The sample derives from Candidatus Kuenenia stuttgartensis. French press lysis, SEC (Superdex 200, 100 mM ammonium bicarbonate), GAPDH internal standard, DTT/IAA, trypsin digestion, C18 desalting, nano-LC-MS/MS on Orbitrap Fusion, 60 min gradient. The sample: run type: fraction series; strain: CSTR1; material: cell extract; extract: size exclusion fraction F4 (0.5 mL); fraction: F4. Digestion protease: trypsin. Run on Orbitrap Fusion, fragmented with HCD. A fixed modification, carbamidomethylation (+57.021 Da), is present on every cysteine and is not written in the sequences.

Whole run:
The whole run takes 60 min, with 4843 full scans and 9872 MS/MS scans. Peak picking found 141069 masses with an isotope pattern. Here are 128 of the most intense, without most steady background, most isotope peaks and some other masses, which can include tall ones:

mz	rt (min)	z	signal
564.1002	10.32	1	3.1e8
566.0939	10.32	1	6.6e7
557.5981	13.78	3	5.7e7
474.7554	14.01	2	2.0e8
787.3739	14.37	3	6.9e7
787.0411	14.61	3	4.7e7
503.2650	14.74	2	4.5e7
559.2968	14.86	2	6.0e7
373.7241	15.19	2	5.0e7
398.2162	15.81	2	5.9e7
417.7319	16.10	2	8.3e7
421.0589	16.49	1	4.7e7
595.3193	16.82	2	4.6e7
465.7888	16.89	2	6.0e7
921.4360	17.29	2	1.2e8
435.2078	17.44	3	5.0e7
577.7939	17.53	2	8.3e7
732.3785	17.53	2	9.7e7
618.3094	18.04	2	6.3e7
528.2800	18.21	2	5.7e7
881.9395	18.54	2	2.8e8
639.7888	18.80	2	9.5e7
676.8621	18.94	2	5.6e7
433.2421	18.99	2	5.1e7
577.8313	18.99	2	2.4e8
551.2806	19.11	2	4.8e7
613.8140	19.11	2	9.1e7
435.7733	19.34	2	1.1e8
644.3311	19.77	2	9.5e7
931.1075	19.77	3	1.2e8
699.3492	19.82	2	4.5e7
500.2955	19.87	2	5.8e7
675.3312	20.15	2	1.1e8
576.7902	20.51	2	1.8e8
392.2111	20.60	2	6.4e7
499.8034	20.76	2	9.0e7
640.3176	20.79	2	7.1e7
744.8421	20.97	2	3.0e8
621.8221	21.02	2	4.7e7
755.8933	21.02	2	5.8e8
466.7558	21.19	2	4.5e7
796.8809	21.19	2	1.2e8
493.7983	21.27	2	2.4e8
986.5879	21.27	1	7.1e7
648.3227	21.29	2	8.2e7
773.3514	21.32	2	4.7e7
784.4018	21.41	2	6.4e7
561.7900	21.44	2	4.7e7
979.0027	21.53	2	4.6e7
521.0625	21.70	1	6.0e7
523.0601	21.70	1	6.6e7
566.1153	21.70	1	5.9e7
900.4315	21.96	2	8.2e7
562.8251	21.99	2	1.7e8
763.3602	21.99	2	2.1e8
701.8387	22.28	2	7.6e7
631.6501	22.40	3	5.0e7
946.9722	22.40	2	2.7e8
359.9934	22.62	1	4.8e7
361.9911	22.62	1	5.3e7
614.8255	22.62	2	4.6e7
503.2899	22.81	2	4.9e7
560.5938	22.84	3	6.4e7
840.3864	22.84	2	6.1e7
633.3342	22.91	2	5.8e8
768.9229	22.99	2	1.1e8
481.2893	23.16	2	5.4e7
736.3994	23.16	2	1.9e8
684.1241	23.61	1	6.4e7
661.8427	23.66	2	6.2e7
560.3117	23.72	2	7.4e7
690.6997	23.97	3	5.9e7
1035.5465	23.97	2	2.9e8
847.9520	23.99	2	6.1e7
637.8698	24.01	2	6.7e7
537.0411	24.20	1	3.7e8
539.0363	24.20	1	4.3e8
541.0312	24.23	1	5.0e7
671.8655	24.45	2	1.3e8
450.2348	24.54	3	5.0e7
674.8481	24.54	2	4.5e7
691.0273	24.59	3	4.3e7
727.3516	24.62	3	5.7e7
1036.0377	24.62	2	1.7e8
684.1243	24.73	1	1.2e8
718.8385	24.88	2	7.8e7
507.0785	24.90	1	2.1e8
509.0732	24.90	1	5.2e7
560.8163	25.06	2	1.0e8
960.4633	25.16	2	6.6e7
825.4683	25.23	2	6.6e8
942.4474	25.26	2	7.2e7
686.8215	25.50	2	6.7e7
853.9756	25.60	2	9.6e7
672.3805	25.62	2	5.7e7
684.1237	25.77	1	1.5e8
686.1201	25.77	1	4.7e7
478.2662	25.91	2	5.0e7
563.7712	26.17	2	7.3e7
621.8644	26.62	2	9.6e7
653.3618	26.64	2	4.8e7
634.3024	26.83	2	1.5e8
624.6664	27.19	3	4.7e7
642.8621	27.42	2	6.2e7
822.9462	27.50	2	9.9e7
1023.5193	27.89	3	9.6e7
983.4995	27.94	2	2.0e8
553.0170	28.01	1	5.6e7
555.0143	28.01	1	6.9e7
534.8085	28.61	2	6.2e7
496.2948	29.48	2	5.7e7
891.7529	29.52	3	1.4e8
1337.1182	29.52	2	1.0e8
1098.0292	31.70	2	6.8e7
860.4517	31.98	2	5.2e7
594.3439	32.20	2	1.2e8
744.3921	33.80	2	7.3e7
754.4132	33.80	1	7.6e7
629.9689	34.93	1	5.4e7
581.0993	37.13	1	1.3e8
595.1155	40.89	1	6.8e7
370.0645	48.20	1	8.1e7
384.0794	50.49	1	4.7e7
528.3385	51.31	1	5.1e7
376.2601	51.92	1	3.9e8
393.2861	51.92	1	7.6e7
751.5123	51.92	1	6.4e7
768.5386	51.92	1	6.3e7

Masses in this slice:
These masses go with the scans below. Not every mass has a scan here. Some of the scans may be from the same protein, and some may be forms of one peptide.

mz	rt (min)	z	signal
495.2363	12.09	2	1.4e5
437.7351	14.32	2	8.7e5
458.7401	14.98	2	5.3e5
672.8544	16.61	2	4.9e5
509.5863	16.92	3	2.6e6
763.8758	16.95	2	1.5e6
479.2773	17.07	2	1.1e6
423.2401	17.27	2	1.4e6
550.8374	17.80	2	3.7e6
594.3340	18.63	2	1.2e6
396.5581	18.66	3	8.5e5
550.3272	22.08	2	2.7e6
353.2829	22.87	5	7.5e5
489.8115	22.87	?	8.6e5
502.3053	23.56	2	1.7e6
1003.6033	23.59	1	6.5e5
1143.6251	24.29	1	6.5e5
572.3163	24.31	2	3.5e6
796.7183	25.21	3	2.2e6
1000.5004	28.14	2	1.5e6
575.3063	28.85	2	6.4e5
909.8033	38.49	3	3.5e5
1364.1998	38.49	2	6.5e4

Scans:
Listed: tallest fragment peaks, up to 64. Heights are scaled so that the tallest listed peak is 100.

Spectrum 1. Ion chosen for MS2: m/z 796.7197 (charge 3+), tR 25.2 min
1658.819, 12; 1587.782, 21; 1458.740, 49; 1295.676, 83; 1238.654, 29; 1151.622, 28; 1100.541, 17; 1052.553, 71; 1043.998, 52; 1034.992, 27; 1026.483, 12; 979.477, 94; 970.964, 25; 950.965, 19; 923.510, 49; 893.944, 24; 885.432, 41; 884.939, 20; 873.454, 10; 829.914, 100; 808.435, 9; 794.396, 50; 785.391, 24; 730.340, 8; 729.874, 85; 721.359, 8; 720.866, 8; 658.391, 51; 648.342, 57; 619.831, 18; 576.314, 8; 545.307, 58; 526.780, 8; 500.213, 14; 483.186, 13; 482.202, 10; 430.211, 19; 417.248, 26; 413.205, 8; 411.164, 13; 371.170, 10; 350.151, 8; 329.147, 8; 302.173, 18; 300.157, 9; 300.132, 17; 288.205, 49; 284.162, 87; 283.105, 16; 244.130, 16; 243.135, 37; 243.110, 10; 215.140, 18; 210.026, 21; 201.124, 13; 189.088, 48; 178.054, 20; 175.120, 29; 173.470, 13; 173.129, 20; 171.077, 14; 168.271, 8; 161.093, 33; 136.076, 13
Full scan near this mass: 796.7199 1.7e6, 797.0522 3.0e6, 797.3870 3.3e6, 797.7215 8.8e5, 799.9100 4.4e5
Annotation: y1 at 175.120 | y2 at 288.205 | y3 at 417.248 | y4 at 545.307 | y5 at 658.391 | y7 at 923.510 | y8 at 1052.553 | y8++ at 526.780 | y9 at 1151.622 | y9++ at 576.314 | y10 at 1238.654 | y10++ at 619.831 | y11 at 1295.676 | y11++ at 648.342 | y12 at 1458.740 | y12++ at 729.874 | y13 at 1587.782 | y13++ at 794.396 | y14 at 1658.819 | y14++ at 829.914 | y15++ at 893.944 | y16++ at 950.965 | y17++ at 979.477 | y18++ at 1043.998 | y19++ at 1100.541 | b2 at 189.088 | b3 at 302.173 | b7 at 730.340 | y12-H2O++ at 720.866 | y12-NH3++ at 721.359 | y13-H2O++ at 785.391 | y15-H2O++ at 884.939 | y15-NH3++ at 885.432 | y17-NH3++ at 970.964 | y18-H2O++ at 1034.992 | b2-H2O at 171.077 | b3-H2O at 284.162 | b4-H2O at 413.205 | a2 at 161.093 | int. SL-CO at 173.129 | int. SL at 201.124 | int. LE-CO at 215.140 | int. NQ at 243.110 | int. LE at 243.135 | int. GSV at 244.130 | int. GNQ at 300.132 | int. LEG at 300.157 | int. QAE at 329.147 | int. GNQA at 371.170 | imm Y at 136.076
First choice: TSLEGNQAEYGSVEQHLQELR
Confidence in the match: secure
Source protein: Chromosome partition protein Smc (smc, Q1PZG8, Kuenenia stuttgartiensis)

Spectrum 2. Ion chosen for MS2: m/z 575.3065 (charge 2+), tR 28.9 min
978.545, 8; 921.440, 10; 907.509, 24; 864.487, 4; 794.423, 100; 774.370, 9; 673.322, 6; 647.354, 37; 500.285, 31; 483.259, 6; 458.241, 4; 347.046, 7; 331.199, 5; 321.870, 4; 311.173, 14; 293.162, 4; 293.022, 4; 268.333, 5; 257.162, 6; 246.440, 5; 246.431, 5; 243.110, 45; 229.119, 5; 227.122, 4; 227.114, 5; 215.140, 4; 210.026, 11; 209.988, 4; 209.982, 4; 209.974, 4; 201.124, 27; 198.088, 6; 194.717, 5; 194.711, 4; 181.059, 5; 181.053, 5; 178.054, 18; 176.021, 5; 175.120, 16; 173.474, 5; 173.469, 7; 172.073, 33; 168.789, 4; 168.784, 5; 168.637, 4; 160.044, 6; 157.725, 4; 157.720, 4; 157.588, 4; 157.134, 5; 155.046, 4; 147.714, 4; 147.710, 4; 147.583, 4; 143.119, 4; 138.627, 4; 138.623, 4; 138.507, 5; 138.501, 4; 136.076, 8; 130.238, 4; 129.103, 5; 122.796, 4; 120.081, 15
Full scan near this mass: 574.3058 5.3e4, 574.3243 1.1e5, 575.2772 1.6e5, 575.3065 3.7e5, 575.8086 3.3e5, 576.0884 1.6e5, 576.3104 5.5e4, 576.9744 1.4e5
Annotation: y1 at 175.120 | y4 at 500.285 | y5 at 647.354 | y6 at 794.423 | y7 at 907.509 | y8 at 978.545 | b2 at 172.073 | b3 at 243.110 | y4-NH3 at 483.259 | b2-NH3 at 155.046 | int. LD-CO at 201.124 | int. LD at 229.119 | imm F at 120.081
First choice: GNAIFFPLDR
Confidence in the match: secure
Source protein: Chromosome partition protein Smc (smc, Q1PZG8, Kuenenia stuttgartiensis)

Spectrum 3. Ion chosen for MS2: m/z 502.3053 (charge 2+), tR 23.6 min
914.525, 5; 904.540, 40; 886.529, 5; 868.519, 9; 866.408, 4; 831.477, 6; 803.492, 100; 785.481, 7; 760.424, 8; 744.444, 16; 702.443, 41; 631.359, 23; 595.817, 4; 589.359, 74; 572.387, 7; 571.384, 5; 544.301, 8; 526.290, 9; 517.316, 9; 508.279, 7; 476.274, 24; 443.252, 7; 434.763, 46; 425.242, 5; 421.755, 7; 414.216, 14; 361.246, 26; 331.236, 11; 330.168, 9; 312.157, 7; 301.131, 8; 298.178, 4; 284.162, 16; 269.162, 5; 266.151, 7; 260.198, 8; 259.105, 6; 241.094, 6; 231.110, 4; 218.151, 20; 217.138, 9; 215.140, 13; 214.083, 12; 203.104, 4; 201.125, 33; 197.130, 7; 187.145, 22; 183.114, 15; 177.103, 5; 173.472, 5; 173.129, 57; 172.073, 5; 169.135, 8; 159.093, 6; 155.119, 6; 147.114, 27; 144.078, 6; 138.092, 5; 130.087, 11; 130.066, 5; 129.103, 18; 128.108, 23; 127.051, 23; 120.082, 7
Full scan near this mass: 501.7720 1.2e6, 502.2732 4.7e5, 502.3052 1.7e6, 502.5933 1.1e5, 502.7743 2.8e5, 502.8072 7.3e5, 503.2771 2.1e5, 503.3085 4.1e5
Annotation: y1 at 147.114 | y2 at 260.198 | y3 at 361.246 | y4 at 476.274 | y5 at 589.359 | y6 at 702.443 | y7 at 803.492 | y8 at 904.540 | b2 at 201.125 | y1-H2O at 129.103 | y1-NH3 at 130.087 | y7-H2O at 785.481 | y8-H2O at 886.529 | b2-H2O at 183.114 | b3-H2O at 284.162 | a2 at 173.129 | int. TI-CO at 187.145 | int. TI-H2O at 197.130 | int. TT at 203.104 | int. TI at 215.140 | int. IDT-H2O at 312.157 | int. IDT at 330.168 | int. TIID at 443.252
First choice: VTTIIDTLK
Confidence in the match: secure
Source protein: Chromosome partition protein Smc (smc, Q1PZG8, Kuenenia stuttgartiensis)

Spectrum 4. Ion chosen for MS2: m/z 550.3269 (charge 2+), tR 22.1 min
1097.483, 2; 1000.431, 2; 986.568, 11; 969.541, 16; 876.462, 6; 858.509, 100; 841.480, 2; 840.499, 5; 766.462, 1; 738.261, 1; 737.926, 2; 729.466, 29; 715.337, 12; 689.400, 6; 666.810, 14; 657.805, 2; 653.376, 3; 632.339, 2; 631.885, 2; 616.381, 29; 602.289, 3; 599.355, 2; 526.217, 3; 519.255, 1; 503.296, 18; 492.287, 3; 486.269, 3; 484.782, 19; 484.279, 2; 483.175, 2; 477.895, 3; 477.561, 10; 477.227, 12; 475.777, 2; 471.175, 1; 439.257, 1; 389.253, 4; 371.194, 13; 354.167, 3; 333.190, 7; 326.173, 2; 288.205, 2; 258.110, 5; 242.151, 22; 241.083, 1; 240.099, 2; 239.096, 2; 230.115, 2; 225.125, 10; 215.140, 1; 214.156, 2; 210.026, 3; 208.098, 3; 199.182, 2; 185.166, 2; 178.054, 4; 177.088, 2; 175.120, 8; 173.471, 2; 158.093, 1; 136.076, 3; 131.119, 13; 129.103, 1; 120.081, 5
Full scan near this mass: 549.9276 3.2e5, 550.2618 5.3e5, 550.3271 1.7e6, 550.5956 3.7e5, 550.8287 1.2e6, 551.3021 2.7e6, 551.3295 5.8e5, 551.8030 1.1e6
Annotation: y1 at 175.120 | y2 at 288.205 | y3 at 389.253 | y4 at 503.296 | y5 at 616.381 | y6 at 729.466 | y7 at 858.509 | y8 at 986.568 | b2 at 242.151 | b3 at 371.194 | b4 at 484.279 | y1-NH3 at 158.093 | y4-NH3 at 486.269 | y5-NH3 at 599.355 | y7-H2O at 840.499 | y7-NH3 at 841.480 | y8-NH3 at 969.541 | y8-H2O++ at 484.782 | b2-NH3 at 225.125 | b3-NH3 at 354.167 | a2 at 214.156 | int. TI at 215.140 | int. QE-CO at 230.115 | int. QE-H2O at 240.099 | int. QE at 258.110
First choice: IQEIINTIR
Confidence in the match: secure
Source protein: Chromosome partition protein Smc (smc, Q1PZG8, Kuenenia stuttgartiensis)

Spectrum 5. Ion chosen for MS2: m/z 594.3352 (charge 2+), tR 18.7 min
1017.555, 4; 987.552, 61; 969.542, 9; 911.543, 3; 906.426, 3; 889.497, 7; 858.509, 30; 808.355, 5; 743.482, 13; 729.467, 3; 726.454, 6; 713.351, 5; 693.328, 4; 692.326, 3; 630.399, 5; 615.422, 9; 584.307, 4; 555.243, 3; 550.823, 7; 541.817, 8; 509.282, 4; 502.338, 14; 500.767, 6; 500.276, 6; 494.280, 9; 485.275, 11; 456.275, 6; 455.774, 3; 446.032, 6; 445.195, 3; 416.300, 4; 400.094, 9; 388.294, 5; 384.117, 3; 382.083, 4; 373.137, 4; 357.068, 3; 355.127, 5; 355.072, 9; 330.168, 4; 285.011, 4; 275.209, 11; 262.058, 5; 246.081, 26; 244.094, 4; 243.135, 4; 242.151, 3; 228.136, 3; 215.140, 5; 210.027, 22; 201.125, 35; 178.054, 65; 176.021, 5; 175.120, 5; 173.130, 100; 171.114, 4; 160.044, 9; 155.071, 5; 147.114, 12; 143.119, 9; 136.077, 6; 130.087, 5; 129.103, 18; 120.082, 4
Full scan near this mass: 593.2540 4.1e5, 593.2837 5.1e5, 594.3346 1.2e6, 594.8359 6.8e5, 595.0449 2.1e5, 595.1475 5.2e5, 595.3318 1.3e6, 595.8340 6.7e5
Annotation: y1 at 147.114 | y2 at 275.209 | y3 at 388.294 | y4 at 502.338 | y5 at 615.422 | y6 at 743.482 | y7 at 858.509 | y8 at 987.552 | y8++ at 494.280 | y9++ at 550.823 | b2 at 201.125 | b3 at 330.168 | b4 at 445.195 | y1-H2O at 129.103 | y1-NH3 at 130.087 | y6-NH3 at 726.454 | y8-H2O at 969.542 | y8-H2O++ at 485.275 | y9-H2O++ at 541.817 | b5-H2O at 555.243 | a2 at 173.130 | int. LE-CO at 215.140 | int. IN at 228.136 | int. QI at 242.151 | int. LE at 243.135 | int. DQ at 244.094 | int. EDQ-H2O at 355.127 | int. EDQ at 373.137
First choice: SLEDQINLKK
Confidence in the match: secure
Source protein: Chromosome partition protein Smc (smc, Q1PZG8, Kuenenia stuttgartiensis)

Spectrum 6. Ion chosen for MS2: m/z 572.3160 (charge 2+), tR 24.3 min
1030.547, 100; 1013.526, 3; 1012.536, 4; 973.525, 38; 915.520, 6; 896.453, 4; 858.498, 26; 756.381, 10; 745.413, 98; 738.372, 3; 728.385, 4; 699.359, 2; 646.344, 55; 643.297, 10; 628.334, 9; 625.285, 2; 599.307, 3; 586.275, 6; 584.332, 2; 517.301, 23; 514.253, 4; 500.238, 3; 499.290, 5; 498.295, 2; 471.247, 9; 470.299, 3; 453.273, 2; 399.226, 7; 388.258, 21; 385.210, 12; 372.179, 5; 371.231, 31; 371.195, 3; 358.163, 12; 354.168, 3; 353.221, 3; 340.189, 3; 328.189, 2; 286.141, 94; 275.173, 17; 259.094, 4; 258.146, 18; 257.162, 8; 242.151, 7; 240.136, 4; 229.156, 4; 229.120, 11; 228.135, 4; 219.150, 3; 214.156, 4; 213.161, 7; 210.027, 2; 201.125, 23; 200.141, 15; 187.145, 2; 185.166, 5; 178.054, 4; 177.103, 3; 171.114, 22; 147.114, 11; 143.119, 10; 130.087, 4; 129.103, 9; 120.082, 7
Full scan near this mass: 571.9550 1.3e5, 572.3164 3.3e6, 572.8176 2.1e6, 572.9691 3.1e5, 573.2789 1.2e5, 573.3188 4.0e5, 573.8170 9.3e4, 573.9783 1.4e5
Annotation: y1 at 147.114 | y2 at 275.173 | y3 at 388.258 | y4 at 517.301 | y5 at 646.344 | y6 at 745.413 | y7 at 858.498 | y8 at 973.525 | y9 at 1030.547 | b2 at 171.114 | b3 at 286.141 | b4 at 399.226 | b5 at 498.295 | b7 at 756.381 | y1-H2O at 129.103 | y1-NH3 at 130.087 | y2-H2O at 257.162 | y3-NH3 at 371.231 | y4-H2O at 499.290 | y5-H2O at 628.334 | y6-NH3 at 728.385 | y9-H2O at 1012.536 | y9-NH3 at 1013.526 | b7-H2O at 738.372 | a2 at 143.119 | a3 at 258.146 | a5 at 470.299 | int. IV-CO at 185.166 | int. DI-CO at 201.125 | int. IV at 213.161 | int. LQ-CO at 214.156 | int. DI at 229.120 | int. LQ at 242.151 | int. EE at 259.094 | int. DIV at 328.189 | int. EEL-H2O at 354.168 | int. VEE at 358.163 | int. ELQ at 371.195 | int. EEL at 372.179 | int. GDIV at 385.210 | int. IVEE at 471.247 | int. EELQ at 500.238
First choice: IGDIVEELQK
Confidence in the match: secure
Source protein: Chromosome partition protein Smc (smc, Q1PZG8, Kuenenia stuttgartiensis)

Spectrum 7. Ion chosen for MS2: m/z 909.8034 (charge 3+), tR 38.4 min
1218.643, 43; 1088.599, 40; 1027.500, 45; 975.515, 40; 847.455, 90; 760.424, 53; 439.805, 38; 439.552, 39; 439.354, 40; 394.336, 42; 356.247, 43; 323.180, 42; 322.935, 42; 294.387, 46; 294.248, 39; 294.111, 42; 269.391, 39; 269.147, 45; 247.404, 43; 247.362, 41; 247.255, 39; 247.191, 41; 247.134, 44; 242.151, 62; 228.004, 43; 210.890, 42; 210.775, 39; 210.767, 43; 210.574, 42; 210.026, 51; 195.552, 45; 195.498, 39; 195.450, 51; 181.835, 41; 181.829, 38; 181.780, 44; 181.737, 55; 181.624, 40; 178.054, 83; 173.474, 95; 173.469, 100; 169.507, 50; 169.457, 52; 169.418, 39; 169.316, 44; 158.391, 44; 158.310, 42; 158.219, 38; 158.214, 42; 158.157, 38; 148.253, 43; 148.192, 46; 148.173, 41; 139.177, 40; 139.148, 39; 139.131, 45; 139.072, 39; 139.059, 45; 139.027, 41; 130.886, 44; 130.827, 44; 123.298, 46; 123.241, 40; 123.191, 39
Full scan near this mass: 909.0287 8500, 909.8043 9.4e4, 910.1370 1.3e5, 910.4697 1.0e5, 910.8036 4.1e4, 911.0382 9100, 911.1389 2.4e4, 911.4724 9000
Annotation: y7 at 760.424 | y8 at 847.455 | y9 at 975.515 | y10 at 1088.599 | b2 at 242.151 | b9 at 1027.500
First choice: LQIDEVEEALEQLELQSAALQTEK
Confidence in the match: probable
Source protein: Chromosome partition protein Smc (smc, Q1PZG8, Kuenenia stuttgartiensis)

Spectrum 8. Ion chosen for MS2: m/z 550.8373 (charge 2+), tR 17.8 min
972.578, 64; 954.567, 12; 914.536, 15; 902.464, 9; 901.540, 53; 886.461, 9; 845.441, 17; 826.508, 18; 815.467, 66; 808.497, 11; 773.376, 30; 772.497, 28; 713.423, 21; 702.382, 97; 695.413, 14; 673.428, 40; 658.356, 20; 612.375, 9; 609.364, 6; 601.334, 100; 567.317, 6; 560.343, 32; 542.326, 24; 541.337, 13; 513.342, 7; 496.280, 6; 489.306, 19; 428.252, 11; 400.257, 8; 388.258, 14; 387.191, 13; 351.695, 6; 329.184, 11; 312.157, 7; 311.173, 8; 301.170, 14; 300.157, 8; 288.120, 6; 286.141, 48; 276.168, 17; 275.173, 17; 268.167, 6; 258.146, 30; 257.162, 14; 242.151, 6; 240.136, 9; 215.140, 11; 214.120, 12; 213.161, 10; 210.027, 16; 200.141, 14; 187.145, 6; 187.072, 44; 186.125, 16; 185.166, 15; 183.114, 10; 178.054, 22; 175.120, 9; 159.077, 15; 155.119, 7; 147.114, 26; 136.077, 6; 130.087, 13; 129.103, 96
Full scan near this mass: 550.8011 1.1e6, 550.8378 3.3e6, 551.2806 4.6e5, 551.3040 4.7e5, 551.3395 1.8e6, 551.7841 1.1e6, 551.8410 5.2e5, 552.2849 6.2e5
Annotation: y1 at 147.114 | y2 at 275.173 | y3 at 388.258 | y4 at 489.306 | y5 at 560.343 | y6 at 673.428 | y7 at 772.497 | y8 at 901.540 | y9 at 972.578 | b2 at 200.141 | b3 at 329.184 | b4 at 428.252 | b5 at 541.337 | b6 at 612.375 | b7 at 713.423 | b8 at 826.508 | b9 at 954.567 | y1-H2O at 129.103 | y1-NH3 at 130.087 | y2-H2O at 257.162 | y2-NH3 at 258.146 | b2-NH3 at 183.114 | b3-H2O at 311.173 | b3-NH3 at 312.157 | b7-H2O at 695.413 | b8-H2O at 808.497 | a4 at 400.257 | a5 at 513.342 | precursor-NH3++ at 542.326 | int. AEV at 300.157
First choice: KAEVIATLQK
Confidence in the match: secure
Source protein: Chromosome partition protein Smc (smc, Q1PZG8, Kuenenia stuttgartiensis)
Likely interfering peptide: GEVITPVETR (2+), giving y1 at 175.120 | b2 at 187.072 | y2 at 276.168 | b3 at 286.141 | y5 at 601.334 | y6 at 702.382 | y7 at 815.467 | y8 at 914.536

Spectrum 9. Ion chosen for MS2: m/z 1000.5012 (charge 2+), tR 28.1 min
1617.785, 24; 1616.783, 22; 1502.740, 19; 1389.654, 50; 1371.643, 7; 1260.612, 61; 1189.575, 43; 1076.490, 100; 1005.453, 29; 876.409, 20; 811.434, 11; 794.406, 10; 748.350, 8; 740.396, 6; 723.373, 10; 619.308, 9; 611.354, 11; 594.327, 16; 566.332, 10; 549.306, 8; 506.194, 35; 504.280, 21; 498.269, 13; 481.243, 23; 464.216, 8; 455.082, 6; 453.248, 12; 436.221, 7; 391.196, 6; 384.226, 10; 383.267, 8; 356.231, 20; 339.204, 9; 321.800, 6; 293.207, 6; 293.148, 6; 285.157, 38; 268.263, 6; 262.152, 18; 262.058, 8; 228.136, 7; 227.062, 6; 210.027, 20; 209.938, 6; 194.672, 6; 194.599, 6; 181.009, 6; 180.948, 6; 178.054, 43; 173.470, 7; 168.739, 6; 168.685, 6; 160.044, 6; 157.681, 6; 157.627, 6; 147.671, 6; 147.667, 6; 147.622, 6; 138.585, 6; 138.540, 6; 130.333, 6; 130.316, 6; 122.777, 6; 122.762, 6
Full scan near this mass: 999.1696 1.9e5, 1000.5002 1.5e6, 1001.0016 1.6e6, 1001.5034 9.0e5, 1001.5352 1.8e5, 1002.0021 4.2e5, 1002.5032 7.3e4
Annotation: y2 at 262.152 | y3 at 391.196 | y4 at 504.280 | y5 at 619.308 | y6 at 748.350 | y7 at 876.409 | y8 at 1005.453 | y9 at 1076.490 | y10 at 1189.575 | y11 at 1260.612 | y12 at 1389.654 | y13 at 1502.740 | y14 at 1616.783 | b3 at 285.157 | b4 at 384.226 | b5 at 498.269 | b6 at 611.354 | b7 at 740.396 | b8 at 811.434 | y12-H2O at 1371.643 | b5-NH3 at 481.243 | b6-NH3 at 594.327 | b7-NH3 at 723.373 | b8-NH3 at 794.406 | a4 at 356.231 | int. NL at 228.136 | y14 M+1 at 1617.785
First choice: LGNVNLEAIAEQEDLESR
Confidence in the match: secure
Source protein: Chromosome partition protein Smc (smc, Q1PZG8, Kuenenia stuttgartiensis)

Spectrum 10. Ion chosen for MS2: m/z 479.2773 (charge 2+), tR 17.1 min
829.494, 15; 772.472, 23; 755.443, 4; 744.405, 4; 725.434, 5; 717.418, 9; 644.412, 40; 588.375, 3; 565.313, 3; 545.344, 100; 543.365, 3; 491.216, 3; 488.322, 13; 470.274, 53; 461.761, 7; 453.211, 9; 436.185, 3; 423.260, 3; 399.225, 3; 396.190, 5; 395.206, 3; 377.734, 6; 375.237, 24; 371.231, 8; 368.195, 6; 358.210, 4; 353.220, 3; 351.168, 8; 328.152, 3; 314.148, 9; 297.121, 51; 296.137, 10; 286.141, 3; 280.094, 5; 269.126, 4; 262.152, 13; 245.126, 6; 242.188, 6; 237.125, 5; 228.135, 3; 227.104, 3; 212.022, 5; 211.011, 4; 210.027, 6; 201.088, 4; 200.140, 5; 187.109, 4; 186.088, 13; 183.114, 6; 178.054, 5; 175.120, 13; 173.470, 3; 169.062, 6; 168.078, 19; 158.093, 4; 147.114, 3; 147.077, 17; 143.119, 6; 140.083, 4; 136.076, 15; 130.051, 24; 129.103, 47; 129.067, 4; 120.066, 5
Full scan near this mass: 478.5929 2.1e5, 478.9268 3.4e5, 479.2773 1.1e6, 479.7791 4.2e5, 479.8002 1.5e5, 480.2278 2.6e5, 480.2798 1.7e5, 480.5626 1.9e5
Annotation: y1 at 175.120 | y2 at 262.152 | y3 at 375.237 | y4 at 488.322 | y5 at 545.344 | y6 at 644.412 | y7 at 772.472 | y8 at 829.494 | b2 at 186.088 | b3 at 314.148 | y2-NH3 at 245.126 | y3-NH3 at 358.210 | y7-NH3 at 755.443 | y7-H2O++ at 377.734 | b2-H2O at 168.078 | b2-NH3 at 169.062 | b3-H2O at 296.137 | b3-NH3 at 297.121 | b4-H2O at 395.206 | b4-NH3 at 396.190 | b5-NH3 at 453.211 | b6-H2O at 565.313 | a2 at 158.093 | precursor-H2O++ at 470.274 | int. QV-CO at 200.140 | int. QV at 228.135 | int. GIIS at 371.231
First choice: QGQVGIISR
Confidence in the match: secure
Source protein: Chromosome partition protein Smc (smc, Q1PZG8, Kuenenia stuttgartiensis)

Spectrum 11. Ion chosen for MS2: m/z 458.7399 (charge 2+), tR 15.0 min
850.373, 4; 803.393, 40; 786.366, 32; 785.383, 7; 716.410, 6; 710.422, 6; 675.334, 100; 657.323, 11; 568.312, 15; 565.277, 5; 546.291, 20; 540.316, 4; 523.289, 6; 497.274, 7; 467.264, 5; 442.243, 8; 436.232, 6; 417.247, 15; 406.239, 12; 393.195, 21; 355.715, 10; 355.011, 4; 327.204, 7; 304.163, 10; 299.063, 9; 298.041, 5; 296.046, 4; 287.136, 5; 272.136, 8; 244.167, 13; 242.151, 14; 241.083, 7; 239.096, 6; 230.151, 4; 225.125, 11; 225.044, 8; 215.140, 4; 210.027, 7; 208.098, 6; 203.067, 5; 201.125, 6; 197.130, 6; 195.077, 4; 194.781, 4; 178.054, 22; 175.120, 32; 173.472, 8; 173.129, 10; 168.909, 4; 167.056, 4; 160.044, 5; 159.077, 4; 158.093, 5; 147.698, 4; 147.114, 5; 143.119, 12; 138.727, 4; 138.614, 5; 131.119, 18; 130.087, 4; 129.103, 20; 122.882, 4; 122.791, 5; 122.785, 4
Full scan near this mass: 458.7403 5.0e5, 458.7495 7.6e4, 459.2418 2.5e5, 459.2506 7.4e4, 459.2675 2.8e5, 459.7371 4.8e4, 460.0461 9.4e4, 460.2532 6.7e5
Annotation: y1 at 175.120 | y2 at 304.163 | y3 at 417.247 | y4 at 546.291 | y5 at 675.334 | y6 at 803.393 | b2 at 242.151 | y1-NH3 at 158.093 | y2-NH3 at 287.136 | y5-H2O at 657.323 | y6-H2O at 785.383 | y6-NH3 at 786.366 | y6-H2O++ at 393.195 | b2-NH3 at 225.125
First choice: IQEELER
Confidence in the match: secure
Source protein: Chromosome partition protein Smc (smc, Q1PZG8, Kuenenia stuttgartiensis)

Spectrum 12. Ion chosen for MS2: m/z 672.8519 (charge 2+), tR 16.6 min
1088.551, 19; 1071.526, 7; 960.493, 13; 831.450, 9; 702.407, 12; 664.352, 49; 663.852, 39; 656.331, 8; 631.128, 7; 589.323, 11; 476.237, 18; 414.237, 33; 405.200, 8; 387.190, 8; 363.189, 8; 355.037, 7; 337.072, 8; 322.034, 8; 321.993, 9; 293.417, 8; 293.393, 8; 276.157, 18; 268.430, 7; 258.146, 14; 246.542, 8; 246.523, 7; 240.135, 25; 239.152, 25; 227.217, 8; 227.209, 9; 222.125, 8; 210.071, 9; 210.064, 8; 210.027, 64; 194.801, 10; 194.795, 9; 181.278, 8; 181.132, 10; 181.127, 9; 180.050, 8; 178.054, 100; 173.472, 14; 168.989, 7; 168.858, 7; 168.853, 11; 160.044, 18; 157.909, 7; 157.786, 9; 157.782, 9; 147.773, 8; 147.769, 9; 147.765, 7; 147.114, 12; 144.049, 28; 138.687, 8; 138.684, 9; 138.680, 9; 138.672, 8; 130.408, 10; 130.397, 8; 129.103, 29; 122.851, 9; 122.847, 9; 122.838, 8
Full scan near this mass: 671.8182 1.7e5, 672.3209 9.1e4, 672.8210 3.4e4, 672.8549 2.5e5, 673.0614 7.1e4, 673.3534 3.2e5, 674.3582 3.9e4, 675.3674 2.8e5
Annotation: y1 at 147.114 | y2 at 276.157 | y3 at 405.200 | y4 at 476.237 | y5 at 589.323 | y6 at 702.407 | y7 at 831.450 | y8 at 960.493 | y9 at 1088.551 | y1-H2O at 129.103 | y2-H2O at 258.146 | y3-H2O at 387.190 | y9-NH3 at 1071.526 | b2-H2O at 239.152 | b2-NH3 at 240.135 | precursor-H2O++ at 663.852 | precursor-H2O++ M+1 at 664.352
First choice: QKQEELLAEEK
Confidence in the match: secure
Source protein: Chromosome partition protein Smc (smc, Q1PZG8, Kuenenia stuttgartiensis)

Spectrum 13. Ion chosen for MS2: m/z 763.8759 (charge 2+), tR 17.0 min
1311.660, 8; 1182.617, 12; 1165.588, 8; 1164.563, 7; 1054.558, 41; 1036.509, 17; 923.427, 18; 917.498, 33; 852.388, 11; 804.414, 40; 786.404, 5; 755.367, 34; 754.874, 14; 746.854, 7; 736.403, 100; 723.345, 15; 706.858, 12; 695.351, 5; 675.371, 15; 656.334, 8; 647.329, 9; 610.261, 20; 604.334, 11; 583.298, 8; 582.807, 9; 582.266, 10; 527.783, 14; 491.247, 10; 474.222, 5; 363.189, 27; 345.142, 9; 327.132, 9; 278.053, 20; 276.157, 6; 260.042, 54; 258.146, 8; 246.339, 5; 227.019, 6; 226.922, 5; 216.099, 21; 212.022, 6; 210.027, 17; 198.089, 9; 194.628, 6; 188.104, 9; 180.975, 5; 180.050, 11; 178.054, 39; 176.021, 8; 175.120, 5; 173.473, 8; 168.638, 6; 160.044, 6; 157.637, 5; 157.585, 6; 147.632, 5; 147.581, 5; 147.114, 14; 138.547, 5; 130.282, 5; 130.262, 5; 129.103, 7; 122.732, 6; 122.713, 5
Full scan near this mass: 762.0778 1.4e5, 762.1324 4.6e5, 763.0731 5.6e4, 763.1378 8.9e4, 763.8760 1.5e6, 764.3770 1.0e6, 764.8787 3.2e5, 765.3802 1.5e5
Annotation: y1 at 147.114 | y2 at 276.157 | y3 at 363.189 | y4 at 491.247 | y5 at 604.334 | y6 at 675.371 | y7 at 804.414 | y8 at 917.498 | y9 at 1054.558 | y9++ at 527.783 | y10 at 1182.617 | y11 at 1311.660 | y11++ at 656.334 | y12++ at 706.858 | b2 at 216.099 | b3 at 345.142 | b5 at 610.261 | b6 at 723.345 | b7 at 852.388 | b8 at 923.427 | b9 at 1036.509 | b10 at 1164.563 | y1-H2O at 129.103 | y2-H2O at 258.146 | y4-NH3 at 474.222 | y7-H2O at 786.404 | y10-NH3 at 1165.588 | y10-H2O++ at 582.807 | y10-NH3++ at 583.298 | y11-H2O++ at 647.329 | b2-H2O at 198.089 | b3-H2O at 327.132 | a2 at 188.104 | a5 at 582.266 | a6 at 695.351 | precursor-H2O++ at 754.874 | precursor-NH3++ at 755.367
First choice: NTEQHIEALQSEK
Confidence in the match: secure
Source protein: Chromosome partition protein Smc (smc, Q1PZG8, Kuenenia stuttgartiensis)

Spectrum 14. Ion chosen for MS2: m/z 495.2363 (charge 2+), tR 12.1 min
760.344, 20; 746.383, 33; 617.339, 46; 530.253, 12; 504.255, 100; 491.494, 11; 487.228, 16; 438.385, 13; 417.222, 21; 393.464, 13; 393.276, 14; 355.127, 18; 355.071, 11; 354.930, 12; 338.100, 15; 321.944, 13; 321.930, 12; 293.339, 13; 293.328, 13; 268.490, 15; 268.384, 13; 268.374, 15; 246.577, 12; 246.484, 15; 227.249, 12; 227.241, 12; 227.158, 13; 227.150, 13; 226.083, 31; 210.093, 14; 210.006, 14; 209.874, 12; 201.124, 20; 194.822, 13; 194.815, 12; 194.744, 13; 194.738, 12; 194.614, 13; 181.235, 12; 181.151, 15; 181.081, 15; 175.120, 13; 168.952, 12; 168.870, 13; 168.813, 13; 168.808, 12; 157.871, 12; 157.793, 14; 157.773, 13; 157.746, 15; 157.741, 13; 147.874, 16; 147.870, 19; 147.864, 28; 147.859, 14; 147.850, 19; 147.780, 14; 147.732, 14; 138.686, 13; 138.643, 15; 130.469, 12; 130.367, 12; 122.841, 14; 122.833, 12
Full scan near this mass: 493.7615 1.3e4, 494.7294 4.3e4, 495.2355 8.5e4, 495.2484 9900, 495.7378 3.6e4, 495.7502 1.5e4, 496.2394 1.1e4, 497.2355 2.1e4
Annotation: y1 at 175.120 | y3 at 417.222 | y4 at 504.255 | y5 at 617.339 | y6 at 746.383 | y4-NH3 at 487.228 | b2-H2O at 226.083 | b3-H2O at 355.127
First choice: ENELSQNR
Confidence in the match: secure
Source protein: Chromosome partition protein Smc (smc, Q1PZG8, Kuenenia stuttgartiensis)

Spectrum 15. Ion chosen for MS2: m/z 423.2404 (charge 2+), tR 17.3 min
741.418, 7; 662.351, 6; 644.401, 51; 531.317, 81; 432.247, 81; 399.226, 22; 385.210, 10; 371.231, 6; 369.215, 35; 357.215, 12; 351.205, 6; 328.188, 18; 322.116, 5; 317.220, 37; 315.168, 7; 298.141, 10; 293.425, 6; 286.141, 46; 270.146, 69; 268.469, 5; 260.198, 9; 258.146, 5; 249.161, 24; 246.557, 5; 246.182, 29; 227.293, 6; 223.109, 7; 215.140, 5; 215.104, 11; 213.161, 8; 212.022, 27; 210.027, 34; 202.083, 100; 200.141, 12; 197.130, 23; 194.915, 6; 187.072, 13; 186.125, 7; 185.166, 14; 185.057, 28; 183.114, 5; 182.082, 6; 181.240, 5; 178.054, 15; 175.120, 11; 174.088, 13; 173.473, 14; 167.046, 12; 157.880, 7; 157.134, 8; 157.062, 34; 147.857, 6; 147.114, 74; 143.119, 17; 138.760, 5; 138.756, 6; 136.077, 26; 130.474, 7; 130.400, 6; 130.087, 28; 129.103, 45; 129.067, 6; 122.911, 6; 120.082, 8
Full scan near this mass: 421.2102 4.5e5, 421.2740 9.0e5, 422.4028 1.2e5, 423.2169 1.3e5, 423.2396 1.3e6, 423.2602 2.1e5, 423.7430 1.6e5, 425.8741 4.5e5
Annotation: y1 at 147.114 | y2 at 246.182 | y3 at 317.220 | y4 at 432.247 | y5 at 531.317 | y6 at 644.401 | b2 at 202.083 | b3 at 315.168 | y1-H2O at 129.103 | y1-NH3 at 130.087 | y7-NH3 at 741.418 | b2-NH3 at 185.057 | b3-NH3 at 298.141 | a2 at 174.088 | int. IV-CO at 185.166 | int. DA at 187.072 | int. IV at 213.161 | int. VD at 215.104 | int. VDA at 286.141 | int. IVD at 328.188 | int. VDAV at 385.210 | int. IVDA at 399.226
First choice: SNIVDAVK
Confidence in the match: secure
Source protein: Chromosome partition protein Smc (smc, Q1PZG8, Kuenenia stuttgartiensis)

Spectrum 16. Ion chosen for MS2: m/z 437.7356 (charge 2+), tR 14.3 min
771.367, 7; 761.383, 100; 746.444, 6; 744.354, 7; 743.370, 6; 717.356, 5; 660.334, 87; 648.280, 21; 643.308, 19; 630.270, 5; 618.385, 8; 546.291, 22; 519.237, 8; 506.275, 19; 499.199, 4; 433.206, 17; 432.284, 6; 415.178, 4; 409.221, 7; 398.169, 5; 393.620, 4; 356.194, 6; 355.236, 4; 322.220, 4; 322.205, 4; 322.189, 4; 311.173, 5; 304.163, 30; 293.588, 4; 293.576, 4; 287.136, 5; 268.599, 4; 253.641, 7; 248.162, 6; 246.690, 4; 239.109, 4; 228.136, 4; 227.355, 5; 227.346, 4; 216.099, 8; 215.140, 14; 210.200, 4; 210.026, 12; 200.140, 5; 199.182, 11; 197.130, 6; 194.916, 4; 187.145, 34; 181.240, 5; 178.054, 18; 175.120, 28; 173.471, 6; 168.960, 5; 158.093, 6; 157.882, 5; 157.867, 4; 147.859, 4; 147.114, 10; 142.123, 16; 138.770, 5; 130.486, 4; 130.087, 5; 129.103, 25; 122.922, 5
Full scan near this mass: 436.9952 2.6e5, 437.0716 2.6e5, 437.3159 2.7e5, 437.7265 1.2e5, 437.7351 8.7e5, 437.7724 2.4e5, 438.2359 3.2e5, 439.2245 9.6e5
Annotation: y1 at 175.120 | y2 at 304.163 | y3 at 433.206 | y4 at 546.291 | y5 at 660.334 | y6 at 761.383 | b2 at 215.140 | y1-NH3 at 158.093 | y2-NH3 at 287.136 | y5-NH3 at 643.308 | y6-H2O at 743.370 | y6-NH3 at 744.354 | b2-H2O at 197.130 | b3-H2O at 311.173 | a2 at 187.145 | int. NL-CO at 200.140 | int. TN at 216.099 | int. NL at 228.136
First choice: ITNLEER
Confidence in the match: secure
Source protein: Chromosome partition protein Smc (smc, Q1PZG8, Kuenenia stuttgartiensis)

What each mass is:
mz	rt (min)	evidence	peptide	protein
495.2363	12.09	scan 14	ENELSQNR	smc
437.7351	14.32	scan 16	ITNLEER	smc
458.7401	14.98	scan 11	IQEELER	smc
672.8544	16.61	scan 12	QKQEELLAEEK	smc
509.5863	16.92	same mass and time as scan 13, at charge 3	NTEQHIEALQSEK	smc
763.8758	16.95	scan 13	NTEQHIEALQSEK	smc
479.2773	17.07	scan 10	QGQVGIISR	smc
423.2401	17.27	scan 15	SNIVDAVK	smc
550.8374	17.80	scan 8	KAEVIATLQK	smc
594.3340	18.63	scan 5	SLEDQINLKK	smc
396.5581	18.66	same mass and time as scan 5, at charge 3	SLEDQINLKK	smc
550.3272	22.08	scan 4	IQEIINTIR	smc
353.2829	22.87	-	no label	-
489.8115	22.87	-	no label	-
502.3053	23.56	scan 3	VTTIIDTLK	smc
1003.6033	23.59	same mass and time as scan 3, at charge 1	VTTIIDTLK	smc
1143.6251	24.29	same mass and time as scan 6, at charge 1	IGDIVEELQK	smc
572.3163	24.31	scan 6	IGDIVEELQK	smc
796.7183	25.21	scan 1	TSLEGNQAEYGSVEQHLQELR	smc
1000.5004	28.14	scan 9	LGNVNLEAIAEQEDLESR	smc
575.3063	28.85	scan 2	GNAIFFPLDR	smc
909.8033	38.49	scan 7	LQIDEVEEALEQLELQSAALQTEK	smc
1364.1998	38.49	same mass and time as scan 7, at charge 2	LQIDEVEEALEQLELQSAALQTEK	smc

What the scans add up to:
- Scans 1, 2, 3, 4, 5, 6, 7, 8, 9, 10, 11, 12, 13, 14, 15 and 16: 16 peptides of Chromosome partition protein Smc (smc, Q1PZG8, Kuenenia stuttgartiensis). These scans cover residues 38-45, 191-200, 258-290, 385-394, 465-483, 577-586, 669-677, 691-697, 734-752, 872-884, 910-930, 940-946 and 1004-1021 of its 1207 residues.